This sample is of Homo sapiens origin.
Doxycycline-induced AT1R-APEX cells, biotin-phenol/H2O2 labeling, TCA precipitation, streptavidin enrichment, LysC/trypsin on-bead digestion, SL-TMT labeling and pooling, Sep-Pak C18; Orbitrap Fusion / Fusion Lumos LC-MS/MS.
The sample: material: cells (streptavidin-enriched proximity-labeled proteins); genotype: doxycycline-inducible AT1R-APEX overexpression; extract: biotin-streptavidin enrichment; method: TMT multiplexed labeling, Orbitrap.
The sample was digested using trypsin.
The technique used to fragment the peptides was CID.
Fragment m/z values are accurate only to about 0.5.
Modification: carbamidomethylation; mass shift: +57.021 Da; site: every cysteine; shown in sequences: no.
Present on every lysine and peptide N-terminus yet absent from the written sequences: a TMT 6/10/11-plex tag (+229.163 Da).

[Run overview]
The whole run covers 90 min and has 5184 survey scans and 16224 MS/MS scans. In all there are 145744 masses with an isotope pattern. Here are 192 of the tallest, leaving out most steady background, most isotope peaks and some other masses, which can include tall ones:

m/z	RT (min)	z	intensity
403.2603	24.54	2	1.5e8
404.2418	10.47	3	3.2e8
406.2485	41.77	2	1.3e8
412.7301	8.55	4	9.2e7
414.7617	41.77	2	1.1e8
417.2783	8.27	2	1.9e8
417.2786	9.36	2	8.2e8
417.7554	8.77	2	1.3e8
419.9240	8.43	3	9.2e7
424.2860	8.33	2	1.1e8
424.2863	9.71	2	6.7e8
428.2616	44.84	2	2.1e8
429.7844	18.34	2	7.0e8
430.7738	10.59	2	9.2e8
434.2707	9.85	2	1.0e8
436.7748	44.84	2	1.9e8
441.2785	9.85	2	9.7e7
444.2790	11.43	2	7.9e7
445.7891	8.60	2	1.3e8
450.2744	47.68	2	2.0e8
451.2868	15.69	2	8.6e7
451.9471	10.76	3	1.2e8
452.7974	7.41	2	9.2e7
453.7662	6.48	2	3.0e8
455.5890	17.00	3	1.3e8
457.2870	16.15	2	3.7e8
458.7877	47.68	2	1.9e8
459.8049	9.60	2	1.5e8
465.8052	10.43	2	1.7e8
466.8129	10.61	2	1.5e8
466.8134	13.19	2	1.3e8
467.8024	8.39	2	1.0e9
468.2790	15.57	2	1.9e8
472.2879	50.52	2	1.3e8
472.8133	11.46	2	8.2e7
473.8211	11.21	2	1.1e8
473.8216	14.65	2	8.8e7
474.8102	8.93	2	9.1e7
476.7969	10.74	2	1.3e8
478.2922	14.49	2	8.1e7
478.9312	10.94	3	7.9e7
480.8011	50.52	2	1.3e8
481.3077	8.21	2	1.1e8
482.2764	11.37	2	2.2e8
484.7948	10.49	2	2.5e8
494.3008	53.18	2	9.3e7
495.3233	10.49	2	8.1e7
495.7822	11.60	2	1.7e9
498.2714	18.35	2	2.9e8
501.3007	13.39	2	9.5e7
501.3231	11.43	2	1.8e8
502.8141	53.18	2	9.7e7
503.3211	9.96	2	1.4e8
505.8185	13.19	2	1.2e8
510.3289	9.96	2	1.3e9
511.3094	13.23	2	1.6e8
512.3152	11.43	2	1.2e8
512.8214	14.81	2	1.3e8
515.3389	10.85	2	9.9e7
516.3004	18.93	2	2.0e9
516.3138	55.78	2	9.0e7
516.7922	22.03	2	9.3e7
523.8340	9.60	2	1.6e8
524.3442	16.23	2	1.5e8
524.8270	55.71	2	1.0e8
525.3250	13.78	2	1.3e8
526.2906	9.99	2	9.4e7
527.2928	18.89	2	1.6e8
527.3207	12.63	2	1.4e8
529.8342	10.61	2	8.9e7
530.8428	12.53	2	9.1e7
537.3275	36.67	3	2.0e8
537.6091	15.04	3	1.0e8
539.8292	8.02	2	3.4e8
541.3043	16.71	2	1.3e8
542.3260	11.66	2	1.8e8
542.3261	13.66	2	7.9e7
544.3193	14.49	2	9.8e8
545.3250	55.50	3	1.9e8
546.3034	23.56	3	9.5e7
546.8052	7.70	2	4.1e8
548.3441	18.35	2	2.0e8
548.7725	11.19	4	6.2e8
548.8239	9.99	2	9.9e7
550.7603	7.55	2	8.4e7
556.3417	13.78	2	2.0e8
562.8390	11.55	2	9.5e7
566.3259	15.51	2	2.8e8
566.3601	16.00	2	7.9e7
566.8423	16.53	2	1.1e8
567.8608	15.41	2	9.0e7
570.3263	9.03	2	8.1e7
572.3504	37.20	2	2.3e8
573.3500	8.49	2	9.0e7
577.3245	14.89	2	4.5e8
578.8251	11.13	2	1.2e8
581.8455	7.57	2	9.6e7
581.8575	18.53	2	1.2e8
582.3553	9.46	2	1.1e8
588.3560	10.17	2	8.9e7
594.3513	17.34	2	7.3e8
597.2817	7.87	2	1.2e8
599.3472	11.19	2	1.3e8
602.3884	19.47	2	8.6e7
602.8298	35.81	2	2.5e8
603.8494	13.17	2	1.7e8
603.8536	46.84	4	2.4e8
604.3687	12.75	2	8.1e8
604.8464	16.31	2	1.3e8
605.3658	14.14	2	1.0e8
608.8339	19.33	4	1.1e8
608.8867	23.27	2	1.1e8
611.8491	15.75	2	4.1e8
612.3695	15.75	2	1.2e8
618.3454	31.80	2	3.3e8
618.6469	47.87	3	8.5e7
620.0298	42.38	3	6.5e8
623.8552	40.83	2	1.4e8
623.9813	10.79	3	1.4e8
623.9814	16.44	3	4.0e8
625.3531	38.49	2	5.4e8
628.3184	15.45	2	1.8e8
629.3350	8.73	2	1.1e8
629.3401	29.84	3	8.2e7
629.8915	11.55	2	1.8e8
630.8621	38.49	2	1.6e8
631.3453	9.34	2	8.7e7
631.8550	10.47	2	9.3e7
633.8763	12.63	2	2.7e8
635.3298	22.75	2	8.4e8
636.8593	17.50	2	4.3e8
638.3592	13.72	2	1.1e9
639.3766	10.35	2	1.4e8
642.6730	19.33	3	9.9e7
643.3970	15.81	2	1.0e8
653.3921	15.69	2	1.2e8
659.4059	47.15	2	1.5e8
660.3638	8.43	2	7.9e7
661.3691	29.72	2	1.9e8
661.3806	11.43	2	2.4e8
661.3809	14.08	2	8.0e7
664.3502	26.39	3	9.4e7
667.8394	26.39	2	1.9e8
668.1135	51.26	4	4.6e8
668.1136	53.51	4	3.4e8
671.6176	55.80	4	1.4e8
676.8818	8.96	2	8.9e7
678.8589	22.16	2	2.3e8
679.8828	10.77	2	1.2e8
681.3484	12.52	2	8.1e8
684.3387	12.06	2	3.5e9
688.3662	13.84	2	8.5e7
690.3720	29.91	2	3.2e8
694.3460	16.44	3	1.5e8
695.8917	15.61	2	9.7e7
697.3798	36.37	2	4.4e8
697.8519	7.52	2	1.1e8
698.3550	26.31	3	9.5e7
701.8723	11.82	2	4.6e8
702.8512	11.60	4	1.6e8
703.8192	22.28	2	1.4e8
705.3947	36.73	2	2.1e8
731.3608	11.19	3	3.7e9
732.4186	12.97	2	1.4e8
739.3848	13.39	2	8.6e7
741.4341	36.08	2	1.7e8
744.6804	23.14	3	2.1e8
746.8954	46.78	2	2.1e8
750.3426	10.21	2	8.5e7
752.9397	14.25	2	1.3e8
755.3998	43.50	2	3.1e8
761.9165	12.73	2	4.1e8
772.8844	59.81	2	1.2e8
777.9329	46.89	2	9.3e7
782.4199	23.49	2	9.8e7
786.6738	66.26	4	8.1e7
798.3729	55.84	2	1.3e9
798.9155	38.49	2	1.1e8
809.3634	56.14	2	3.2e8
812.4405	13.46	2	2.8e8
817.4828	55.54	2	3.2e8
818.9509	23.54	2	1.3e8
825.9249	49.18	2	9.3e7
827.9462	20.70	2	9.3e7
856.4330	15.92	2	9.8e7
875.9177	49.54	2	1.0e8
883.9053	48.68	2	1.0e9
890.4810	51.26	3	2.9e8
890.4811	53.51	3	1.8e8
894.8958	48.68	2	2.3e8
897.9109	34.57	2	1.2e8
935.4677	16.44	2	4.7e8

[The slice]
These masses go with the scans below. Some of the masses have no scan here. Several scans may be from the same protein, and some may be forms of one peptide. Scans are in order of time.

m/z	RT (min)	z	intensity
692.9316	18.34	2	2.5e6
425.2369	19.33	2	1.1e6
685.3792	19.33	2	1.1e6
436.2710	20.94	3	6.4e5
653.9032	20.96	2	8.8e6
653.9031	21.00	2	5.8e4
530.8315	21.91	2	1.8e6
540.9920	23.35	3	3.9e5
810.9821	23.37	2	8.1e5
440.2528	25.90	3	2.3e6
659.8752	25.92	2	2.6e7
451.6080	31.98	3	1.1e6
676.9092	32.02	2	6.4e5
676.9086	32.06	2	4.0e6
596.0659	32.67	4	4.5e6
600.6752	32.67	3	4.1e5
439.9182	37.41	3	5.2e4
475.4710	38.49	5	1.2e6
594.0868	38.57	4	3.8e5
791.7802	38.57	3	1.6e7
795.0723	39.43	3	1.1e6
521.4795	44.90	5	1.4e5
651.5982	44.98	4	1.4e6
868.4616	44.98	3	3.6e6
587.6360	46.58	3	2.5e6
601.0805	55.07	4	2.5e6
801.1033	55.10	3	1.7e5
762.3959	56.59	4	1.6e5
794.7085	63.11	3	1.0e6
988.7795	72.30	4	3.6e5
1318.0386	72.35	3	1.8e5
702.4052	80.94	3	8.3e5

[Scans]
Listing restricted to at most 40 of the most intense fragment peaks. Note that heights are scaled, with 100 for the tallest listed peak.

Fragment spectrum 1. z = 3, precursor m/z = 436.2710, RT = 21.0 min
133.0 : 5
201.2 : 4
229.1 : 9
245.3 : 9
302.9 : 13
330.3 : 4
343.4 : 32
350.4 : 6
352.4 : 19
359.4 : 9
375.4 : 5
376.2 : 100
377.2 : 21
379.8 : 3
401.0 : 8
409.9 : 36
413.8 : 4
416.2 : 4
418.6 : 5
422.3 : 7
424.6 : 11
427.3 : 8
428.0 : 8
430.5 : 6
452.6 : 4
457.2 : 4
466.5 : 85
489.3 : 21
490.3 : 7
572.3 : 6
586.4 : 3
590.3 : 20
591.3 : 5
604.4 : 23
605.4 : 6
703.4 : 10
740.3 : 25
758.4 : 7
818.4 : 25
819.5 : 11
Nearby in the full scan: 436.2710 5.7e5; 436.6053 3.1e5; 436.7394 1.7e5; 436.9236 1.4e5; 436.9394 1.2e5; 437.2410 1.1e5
Rank 1: ASTTLDIK (prob. 99%)
Annotation: y1 376.2 | b7 2+ 466.5 | y5 2+ or b6 2+ 409.9 | b5-H2O 2+ 343.4 | y5 or b6 818.4 | y3 604.4 | y2 489.3 | y1 isotope 377.2 | b4 590.3 | b5 2+ 352.4 | y3 2+ 302.9 | b5 703.4 | y4 2+ 359.4 | y2 2+ or b3 2+ 245.3 | y2 isotope 490.3 | y3 isotope 605.4 | b4-H2O 572.3 | b4 isotope 591.3 | b7-H2O 2+ 457.2 | y3-H2O 586.4

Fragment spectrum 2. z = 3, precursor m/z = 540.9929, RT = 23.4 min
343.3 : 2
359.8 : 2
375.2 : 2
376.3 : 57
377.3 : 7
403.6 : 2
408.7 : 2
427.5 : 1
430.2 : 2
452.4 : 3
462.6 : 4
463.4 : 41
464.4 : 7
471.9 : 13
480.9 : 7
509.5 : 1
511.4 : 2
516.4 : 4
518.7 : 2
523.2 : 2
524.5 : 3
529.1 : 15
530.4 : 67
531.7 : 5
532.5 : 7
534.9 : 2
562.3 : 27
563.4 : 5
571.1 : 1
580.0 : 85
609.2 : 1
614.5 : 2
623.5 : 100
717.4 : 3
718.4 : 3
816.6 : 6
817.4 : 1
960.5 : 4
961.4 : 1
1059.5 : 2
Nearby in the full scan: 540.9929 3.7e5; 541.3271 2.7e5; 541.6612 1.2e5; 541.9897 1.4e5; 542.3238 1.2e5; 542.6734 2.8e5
Rank 1: TTGEVVSGVVSK (prob. 99%)
Annotation: b11 2+ 623.5 | b10 2+ 580.0 | b9 2+ 530.4 | y1 376.3 | y2 463.4 | y3 562.3 | b8-H2O 2+ 471.9 | y1 isotope 377.3 | y2 isotope 464.4 | b8 2+ 480.9 | b6 816.6 | y3 isotope 563.4 | b8 960.5 | b7 2+ 452.4 | b5 717.4 | b6 2+ 408.7 | b9 1059.5 | b6 isotope 817.4 | b8 isotope 961.4

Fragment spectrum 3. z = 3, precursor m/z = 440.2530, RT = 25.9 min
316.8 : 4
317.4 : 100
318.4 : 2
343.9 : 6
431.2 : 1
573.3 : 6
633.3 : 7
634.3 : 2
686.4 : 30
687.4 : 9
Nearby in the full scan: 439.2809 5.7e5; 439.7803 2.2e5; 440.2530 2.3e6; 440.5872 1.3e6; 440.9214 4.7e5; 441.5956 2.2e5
Rank 1: DDLIPCK (prob. 90%)
Annotation: y3 2+ or a1 317.4 | b4 686.4 | b4 isotope 687.4 | y3 633.3 | b4 2+ 343.9 | b3 573.3 | y3 isotope 634.3

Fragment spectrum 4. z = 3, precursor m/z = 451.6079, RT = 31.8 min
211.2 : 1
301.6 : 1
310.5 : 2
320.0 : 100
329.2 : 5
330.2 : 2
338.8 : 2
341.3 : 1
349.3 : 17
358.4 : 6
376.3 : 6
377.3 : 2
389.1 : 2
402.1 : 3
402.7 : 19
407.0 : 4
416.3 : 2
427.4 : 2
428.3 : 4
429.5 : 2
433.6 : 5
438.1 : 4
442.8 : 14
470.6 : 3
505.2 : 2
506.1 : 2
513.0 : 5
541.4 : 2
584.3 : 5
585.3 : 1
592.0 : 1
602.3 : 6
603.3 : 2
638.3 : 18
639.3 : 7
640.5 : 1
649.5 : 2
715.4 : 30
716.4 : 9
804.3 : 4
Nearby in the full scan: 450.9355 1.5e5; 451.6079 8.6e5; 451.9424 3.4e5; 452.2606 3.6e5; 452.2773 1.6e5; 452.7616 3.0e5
Rank 1: AEATIPLVPGR (prob. 99%)
Annotation: y6 2+ 320.0 | b5 715.4 | y6 638.3 | b5-H2O 2+ 349.3 | b5 isotope 716.4 | y6 isotope 639.3 | b4 602.3 | y7 2+ 376.3 | b5 2+ 358.4 | b8 2+ 513.0 | y3 329.2 | b4-H2O 584.3 | y4 428.3 | b6 2+ 407.0 | b4 isotope 603.3 | y5 541.4 | b4-H2O isotope 585.3

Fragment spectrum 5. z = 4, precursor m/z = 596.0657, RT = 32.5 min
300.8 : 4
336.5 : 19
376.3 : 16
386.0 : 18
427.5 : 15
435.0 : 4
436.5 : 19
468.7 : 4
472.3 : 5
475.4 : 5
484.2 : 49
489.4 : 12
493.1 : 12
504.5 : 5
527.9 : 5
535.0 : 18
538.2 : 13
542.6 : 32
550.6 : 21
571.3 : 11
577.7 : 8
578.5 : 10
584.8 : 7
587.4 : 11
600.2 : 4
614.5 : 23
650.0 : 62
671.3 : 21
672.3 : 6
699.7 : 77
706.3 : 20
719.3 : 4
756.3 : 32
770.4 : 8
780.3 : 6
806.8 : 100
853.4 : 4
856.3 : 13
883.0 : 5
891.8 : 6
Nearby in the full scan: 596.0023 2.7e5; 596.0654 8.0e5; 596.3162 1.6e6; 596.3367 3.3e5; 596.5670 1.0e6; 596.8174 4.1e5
Rank 1: NAGQAVTIVAQYRPEEYSR (prob. 99%)
Annotation: y13 2+ 806.8 | y11 2+ 699.7 | y10 2+ 650.0 | b9 2+ 542.6 | y12 2+ 756.3 | y9 2+ 614.5 | b5 671.3 | b7 2+ 436.5 | y13 3+ 538.2 | y14 2+ 856.3 | y14 3+ 571.3 | b10 2+ 577.7 | b6 770.4 | b5 isotope 672.3 | y15 2+ 891.8 | y6 780.3 | y12 3+ 504.5 | b3 472.3 | b4 600.2 | b7-H2O 853.4 | y7 2+ 468.7

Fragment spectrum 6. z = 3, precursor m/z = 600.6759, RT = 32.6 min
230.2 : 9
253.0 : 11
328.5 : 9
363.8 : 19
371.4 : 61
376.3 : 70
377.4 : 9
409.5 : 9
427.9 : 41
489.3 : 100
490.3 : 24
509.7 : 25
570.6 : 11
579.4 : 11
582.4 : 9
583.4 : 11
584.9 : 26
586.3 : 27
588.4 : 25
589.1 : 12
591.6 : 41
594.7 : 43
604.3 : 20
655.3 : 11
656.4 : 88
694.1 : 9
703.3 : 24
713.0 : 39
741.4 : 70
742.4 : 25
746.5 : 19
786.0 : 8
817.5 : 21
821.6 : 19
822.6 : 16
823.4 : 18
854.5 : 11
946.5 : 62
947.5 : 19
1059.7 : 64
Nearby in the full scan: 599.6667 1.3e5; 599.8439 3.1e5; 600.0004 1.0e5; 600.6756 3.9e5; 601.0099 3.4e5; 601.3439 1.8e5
Rank 1: AITACAELHDLK (prob. 99%)
Annotation: y2 489.3 | b10 2+ 656.4 | y1 376.3 | y4 741.4 | b8 1059.7 | b7 946.5 | y4 2+ 371.4 | prec-H2O 3+ 594.7 | y5 2+ 427.9 | b11 2+ 713.0 | y4 isotope 742.4 | y2 isotope 490.3 | b6 817.5 | y3 604.3 | b7 isotope 947.5 | b5 746.5 | y5 854.5 | y1 isotope 377.4 | b6 2+ 409.5 | y10 2+ 694.1

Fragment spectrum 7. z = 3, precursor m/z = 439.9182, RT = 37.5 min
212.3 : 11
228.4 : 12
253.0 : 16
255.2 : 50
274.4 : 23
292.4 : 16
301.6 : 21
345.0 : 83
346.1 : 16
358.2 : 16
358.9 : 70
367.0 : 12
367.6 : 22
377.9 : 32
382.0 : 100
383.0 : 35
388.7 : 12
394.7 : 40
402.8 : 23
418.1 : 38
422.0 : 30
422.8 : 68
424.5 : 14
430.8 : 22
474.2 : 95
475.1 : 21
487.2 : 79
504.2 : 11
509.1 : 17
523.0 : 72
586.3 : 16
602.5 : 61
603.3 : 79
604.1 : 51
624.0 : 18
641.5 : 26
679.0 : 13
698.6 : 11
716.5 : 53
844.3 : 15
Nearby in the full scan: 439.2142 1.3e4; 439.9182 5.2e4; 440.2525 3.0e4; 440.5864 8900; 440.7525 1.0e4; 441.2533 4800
Rank 1: LMELQEAVR (prob. 99%)
Annotation: y4 or b2 474.2 | y3 345.0 | b3 603.3 | b6 2+ 487.2 | b7 2+ 523.0 | b4 2+ 358.9 | y7 2+ or b5 2+ 422.8 | y5 602.5 | b4 716.5 | y5 2+ 301.6 | y6 2+ 358.2 | y7 or b5 844.3

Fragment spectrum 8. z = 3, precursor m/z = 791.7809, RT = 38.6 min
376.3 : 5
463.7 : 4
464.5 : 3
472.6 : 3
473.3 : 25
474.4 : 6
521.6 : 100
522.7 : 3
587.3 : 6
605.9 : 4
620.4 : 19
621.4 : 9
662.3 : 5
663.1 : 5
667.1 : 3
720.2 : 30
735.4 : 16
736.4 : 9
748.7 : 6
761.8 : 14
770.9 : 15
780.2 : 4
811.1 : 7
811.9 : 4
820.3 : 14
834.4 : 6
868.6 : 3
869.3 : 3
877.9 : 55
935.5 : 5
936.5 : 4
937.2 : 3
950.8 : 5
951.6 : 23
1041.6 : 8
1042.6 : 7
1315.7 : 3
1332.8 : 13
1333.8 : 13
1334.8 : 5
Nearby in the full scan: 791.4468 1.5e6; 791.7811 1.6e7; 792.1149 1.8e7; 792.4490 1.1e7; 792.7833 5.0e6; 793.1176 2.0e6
Rank 1: KPIEDPANDTVDFPK (prob. 99%)
Annotation: b5 2+ 521.6 | b12 2+ 877.9 | b9 2+ 720.2 | y2 473.3 | y3 620.4 | y4 735.4 | b10 2+ 770.9 | b11 2+ 820.3 | b10-H2O 2+ or b10-NH3 2+ 761.8 | y10 isotope 1333.8 | y10 1332.8 | y4 isotope 736.4 | y3 isotope 621.4 | b5 1041.6 | b11-H2O 2+ 811.1 | y2 isotope 474.4 | b1 587.3 | y5 834.4 | y6 935.5 | y1 376.3 | b8 2+ 662.3 | y6 isotope 936.5 | b4 2+ 463.7 | y10 2+ 667.1 | b12-H2O 2+ 868.6 | y10-NH3 1315.7

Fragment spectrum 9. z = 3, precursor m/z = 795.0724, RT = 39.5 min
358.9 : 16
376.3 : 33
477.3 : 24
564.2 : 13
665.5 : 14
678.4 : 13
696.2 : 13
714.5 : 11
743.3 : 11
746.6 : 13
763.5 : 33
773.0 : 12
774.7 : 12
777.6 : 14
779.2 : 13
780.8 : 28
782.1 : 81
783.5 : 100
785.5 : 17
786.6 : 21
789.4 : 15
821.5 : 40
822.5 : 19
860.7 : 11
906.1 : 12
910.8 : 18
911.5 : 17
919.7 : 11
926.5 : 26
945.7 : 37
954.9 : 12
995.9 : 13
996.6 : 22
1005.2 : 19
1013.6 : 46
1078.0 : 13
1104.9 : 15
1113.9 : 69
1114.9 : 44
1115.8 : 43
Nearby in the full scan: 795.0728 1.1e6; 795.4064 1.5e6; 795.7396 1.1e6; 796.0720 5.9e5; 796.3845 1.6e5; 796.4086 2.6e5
Rank 1: ESSPLYSPTFSDSTSAVK with a sodium ion in place of a proton (+21.982 Da); the site is not settled (prob. 40%)
Annotation: b12 2+ 782.1 | y6 821.5 | y1 376.3 | y15 2+ 926.5 | y6 isotope 822.5 | prec-H2O 3+ 789.4 | y11 2+ 696.2 | b12-H2O 2+ 773.0 | b16 2+ 954.9 | b15 2+ 919.7 | b5 743.3

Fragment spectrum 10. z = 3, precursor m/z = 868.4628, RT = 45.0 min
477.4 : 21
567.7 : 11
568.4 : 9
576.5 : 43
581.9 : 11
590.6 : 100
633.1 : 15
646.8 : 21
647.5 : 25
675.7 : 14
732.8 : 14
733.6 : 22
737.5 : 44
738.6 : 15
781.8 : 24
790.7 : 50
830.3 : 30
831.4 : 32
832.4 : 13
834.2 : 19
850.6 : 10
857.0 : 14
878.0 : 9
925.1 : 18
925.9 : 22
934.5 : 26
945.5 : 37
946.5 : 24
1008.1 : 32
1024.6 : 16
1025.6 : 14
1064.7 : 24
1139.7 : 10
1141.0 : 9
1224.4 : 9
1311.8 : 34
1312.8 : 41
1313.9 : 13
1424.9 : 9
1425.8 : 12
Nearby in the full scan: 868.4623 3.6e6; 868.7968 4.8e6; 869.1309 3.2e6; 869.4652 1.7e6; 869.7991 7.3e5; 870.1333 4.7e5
Rank 1: SIAGGTDNPHIGDDSSIFITK (prob. 99%)
Annotation: b10 2+ or y3 590.6 | b14 2+ 790.7 | y4 737.5 | b8 945.5 | y10 1311.8 | b7 831.4 | y13 2+ 830.3 | y12 2+ or b14-H2O 2+ 781.8 | b8 isotope 946.5 | y2 477.4 | b11 2+ 646.8 | b15 2+ 834.2 | b17-H2O 2+ 925.1 | y7 or b9-H2O 1024.6 | y4 isotope 738.6 | b13 2+ 732.8 | b12 2+ 675.7 | b7 isotope 832.4 | y8 1139.7 | y5 850.6 | y11 1424.9

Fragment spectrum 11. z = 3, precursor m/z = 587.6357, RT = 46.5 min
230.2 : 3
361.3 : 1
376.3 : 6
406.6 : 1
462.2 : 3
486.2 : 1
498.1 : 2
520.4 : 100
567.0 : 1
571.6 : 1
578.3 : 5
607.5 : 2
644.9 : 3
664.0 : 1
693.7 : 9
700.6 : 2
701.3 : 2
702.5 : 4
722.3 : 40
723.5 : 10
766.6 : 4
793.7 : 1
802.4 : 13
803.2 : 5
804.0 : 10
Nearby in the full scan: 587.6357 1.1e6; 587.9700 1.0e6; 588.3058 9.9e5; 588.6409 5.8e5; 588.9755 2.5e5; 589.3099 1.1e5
Rank 1: MFVDLNPDSDK with a sodium ion in place of a proton (+21.982 Da); the site is not settled (prob. 90%)
Annotation: y7 2+ 520.4 | b4 722.3 | b4 isotope 723.5 | b10 2+ 693.7 | y1 376.3 | y3 578.3 | b1 361.3

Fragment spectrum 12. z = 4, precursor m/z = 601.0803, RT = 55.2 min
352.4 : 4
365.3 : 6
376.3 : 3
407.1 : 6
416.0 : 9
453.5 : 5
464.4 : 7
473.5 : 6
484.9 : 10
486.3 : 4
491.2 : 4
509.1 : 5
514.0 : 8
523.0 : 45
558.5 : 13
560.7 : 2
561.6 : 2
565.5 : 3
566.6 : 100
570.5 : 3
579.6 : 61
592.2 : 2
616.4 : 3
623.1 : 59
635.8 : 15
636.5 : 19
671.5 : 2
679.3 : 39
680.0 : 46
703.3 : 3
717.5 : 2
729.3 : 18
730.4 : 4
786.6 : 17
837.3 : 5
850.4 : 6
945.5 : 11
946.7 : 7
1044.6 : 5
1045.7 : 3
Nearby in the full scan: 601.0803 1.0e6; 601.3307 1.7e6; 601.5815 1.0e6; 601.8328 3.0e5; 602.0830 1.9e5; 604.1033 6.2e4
Rank 1: VTEGLTDVILYHQPDDK (prob. 99%)
Annotation: y7 2+ 566.6 | b9 2+ 579.6 | y8 2+ 623.1 | b8 2+ 523.0 | y9 2+ 679.3 | y10 2+ or b5 729.3 | y11 2+ 786.6 | b10 2+ 635.8 | y12 3+ 558.5 | b7 945.5 | y6 2+ 484.9 | b8-H2O 2+ 514.0 | y12 2+ 837.3 | b8 1044.6 | y2 491.2 | y4 2+ 352.4 | b4 616.4 | y1 376.3 | b8 isotope 1045.7 | y4 703.3 | b11 2+ 717.5

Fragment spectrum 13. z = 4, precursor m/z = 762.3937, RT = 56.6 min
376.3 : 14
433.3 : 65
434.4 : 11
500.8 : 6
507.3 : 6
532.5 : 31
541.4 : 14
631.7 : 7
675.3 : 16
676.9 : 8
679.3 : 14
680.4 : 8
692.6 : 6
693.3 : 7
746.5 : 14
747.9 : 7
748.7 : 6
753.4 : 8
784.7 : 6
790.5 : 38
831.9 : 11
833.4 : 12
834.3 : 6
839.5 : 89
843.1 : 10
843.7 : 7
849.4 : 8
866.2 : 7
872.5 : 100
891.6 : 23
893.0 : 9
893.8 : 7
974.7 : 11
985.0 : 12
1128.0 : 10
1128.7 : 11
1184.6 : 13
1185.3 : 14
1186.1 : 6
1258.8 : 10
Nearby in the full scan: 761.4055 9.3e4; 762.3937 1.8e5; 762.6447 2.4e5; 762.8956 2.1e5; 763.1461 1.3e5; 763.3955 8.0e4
Rank 1: YGGPPPDSVYSGQQPSVGTEIFVGK and a sodium ion in place of a proton (+21.982 Da), position not fixed by the fragments (prob. 40%)
Annotation: y2 433.3 | y3 532.5 | y1 376.3 | y4 679.3 | b21 2+ 1184.6 | b14 2+ 831.9 | y2 isotope 434.4 | y16 2+ 974.7 | b20 2+ 1128.0 | y15 2+ 893.0 | y14 2+ 849.4 | y12-H2O 2+ 747.9 | b3 507.3 | b8 2+ 500.8

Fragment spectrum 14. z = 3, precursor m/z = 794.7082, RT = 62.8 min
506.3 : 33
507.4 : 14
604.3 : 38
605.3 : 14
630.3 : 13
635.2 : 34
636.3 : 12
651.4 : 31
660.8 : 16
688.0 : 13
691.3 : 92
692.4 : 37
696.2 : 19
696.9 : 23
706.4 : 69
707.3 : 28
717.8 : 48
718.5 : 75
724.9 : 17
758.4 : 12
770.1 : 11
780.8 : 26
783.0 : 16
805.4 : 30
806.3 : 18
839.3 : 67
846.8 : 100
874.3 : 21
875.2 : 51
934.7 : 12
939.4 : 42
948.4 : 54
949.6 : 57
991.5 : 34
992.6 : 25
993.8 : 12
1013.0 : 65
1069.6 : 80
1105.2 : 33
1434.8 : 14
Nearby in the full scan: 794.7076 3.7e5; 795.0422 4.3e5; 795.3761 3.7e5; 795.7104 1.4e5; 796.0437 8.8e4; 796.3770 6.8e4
Rank 1: TSWSPCPDCAGEVAEFLAR (prob. 99%)
Annotation: y15 2+ 846.8 | b4 691.3 | y6 706.4 | b13 2+ 839.3 | b6 948.4 | y13 2+ 717.8 | b15 2+ 939.4 | b3 604.3 | b4 isotope 692.4 | y9 991.5 | y5 635.2 | y4 506.3 | y7 805.4 | y6 isotope 707.3 | b12-H2O 2+ or b12-NH3 2+ 780.8 | y9 isotope 992.6 | b14 2+ 874.3 | b10 2+ 696.2 | y7 isotope 806.3 | b11 2+ 724.9 | b3 isotope 605.3 | y4 isotope 507.4 | y8 934.7 | y5 isotope 636.3

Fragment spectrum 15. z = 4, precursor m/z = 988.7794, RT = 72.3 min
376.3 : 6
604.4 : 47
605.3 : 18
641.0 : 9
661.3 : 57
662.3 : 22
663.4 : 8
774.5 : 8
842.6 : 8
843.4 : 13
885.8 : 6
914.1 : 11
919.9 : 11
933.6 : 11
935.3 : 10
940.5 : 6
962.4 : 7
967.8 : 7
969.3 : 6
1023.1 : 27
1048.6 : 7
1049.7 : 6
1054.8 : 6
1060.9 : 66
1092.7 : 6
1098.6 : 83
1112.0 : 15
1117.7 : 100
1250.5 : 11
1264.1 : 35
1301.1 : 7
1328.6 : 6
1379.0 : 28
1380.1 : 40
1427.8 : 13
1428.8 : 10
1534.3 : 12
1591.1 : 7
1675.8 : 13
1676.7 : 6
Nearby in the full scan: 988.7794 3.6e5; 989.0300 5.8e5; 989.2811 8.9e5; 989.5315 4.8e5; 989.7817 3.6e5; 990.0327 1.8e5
Rank 1: GQEEYVLSYEPVNQQEVNYTRPVIILGPMK (prob. 90%)
Annotation: b8-H2O 1117.7 | y4 661.3 | y3 604.4 | b21 2+ 1379.0 | y4 isotope 662.3 | y3 isotope 605.3 | b10 1427.8 | b19 2+ 1250.5 | b14 2+ 933.6 | b6 935.3 | b10 isotope 1428.8 | y5 774.5 | y20 3+ 842.6 | b7 1048.6 | b20 2+ 1301.1 | y1 376.3 | y21 3+ 885.8 | b7 isotope 1049.7

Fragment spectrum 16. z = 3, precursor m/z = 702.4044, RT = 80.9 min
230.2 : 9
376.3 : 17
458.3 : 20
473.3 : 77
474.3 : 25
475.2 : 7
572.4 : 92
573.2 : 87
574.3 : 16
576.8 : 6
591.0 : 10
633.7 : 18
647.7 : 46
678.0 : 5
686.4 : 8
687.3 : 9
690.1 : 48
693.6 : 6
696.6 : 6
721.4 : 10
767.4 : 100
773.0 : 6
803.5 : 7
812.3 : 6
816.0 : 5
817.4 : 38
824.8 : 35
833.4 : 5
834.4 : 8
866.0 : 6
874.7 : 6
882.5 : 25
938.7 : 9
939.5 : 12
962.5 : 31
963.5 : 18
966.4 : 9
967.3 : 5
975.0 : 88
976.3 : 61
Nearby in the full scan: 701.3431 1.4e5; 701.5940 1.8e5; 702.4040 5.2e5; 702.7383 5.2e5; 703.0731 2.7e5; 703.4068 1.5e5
Rank 1: LDDIFEPVLIPEPK + a sodium ion in place of a proton (+21.982 Da) (site open) (prob. 90%)
Annotation: y11 2+ 767.4 | y8 2+ 572.4 | y2 473.3 | b12 2+ 817.4 | y12 2+ 824.8 | b6 962.5 | y2 isotope 474.3 | b2 458.3 | b6 isotope 963.5 | y1 376.3 | y4 721.4 | b4 686.4 | y5 834.4 | prec-H2O 3+ 696.6 | b5 833.4

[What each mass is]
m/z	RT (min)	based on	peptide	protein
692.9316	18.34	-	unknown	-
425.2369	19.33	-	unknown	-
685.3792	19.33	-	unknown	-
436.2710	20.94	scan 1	ASTTLDIK	MAP1B
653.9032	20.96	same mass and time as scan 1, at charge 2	ASTTLDIK	MAP1B
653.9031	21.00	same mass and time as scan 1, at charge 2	ASTTLDIK	MAP1B
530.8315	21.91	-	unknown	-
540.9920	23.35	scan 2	TTGEVVSGVVSK	CKAP5
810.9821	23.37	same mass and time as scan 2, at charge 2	TTGEVVSGVVSK	CKAP5
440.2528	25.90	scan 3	DDLIPCK	CASK
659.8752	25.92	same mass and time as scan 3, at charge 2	DDLIPCK	CASK
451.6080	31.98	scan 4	AEATIPLVPGR	NDFIP1
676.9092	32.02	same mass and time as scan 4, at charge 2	AEATIPLVPGR	NDFIP1
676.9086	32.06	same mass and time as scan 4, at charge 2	AEATIPLVPGR	NDFIP1
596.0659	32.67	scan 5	NAGQAVTIVAQYRPEEYSR	DLG1
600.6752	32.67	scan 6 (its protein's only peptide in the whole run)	AITACAELHDLK	PALD1 (rests on one peptide)
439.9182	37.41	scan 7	LMELQEAVR	SPAG9 (or a close relative)
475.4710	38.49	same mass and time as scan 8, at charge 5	KPIEDPANDTVDFPK	CTNND1
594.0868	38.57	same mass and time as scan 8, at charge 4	KPIEDPANDTVDFPK	CTNND1
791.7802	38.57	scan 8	KPIEDPANDTVDFPK	CTNND1
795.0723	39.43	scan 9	ESSPLYSPTFSDSTSAVK + a sodium ion in place of a proton (+21.982 Da) (site open) (only a guess)	MAP1B, if the peptide is right
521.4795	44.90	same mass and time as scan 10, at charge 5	SIAGGTDNPHIGDDSSIFITK	DLG1
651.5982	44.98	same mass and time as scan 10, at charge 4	SIAGGTDNPHIGDDSSIFITK	DLG1
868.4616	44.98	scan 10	SIAGGTDNPHIGDDSSIFITK	DLG1
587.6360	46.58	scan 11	MFVDLNPDSDK with a sodium ion in place of a proton (+21.982 Da); the site is not settled	GNAQ (or a close relative)
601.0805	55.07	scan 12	VTEGLTDVILYHQPDDK	SYNCRIP
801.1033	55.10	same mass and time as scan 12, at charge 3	VTEGLTDVILYHQPDDK	SYNCRIP
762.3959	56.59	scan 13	YGGPPPDSVYSGQQPSVGTEIFVGK, carrying a sodium ion in place of a proton (+21.982 Da) at an undetermined site (only a guess)	SYNCRIP, if the peptide is right
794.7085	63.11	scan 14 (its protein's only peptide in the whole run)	TSWSPCPDCAGEVAEFLAR	APOBEC3C (rests on one peptide)
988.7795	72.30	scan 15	GQEEYVLSYEPVNQQEVNYTRPVIILGPMK	DLG1
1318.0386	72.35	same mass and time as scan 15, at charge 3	GQEEYVLSYEPVNQQEVNYTRPVIILGPMK	DLG1
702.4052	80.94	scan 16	LDDIFEPVLIPEPK with a sodium ion in place of a proton (+21.982 Da) (unlocalised)	CKAP5

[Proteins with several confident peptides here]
- Scans 2 and 16: 2 peptides of Cytoskeleton-associated protein 5 (CKAP5, Q14008). These scans cover residues 85-96 and 1510-1523 of its 2032 residues.
- Scans 5, 10 and 15: 3 peptides of Disks large homolog 1 (DLG1, Q12959). These scans cover residues 237-257, 534-552 and 695-724 of its 904 residues.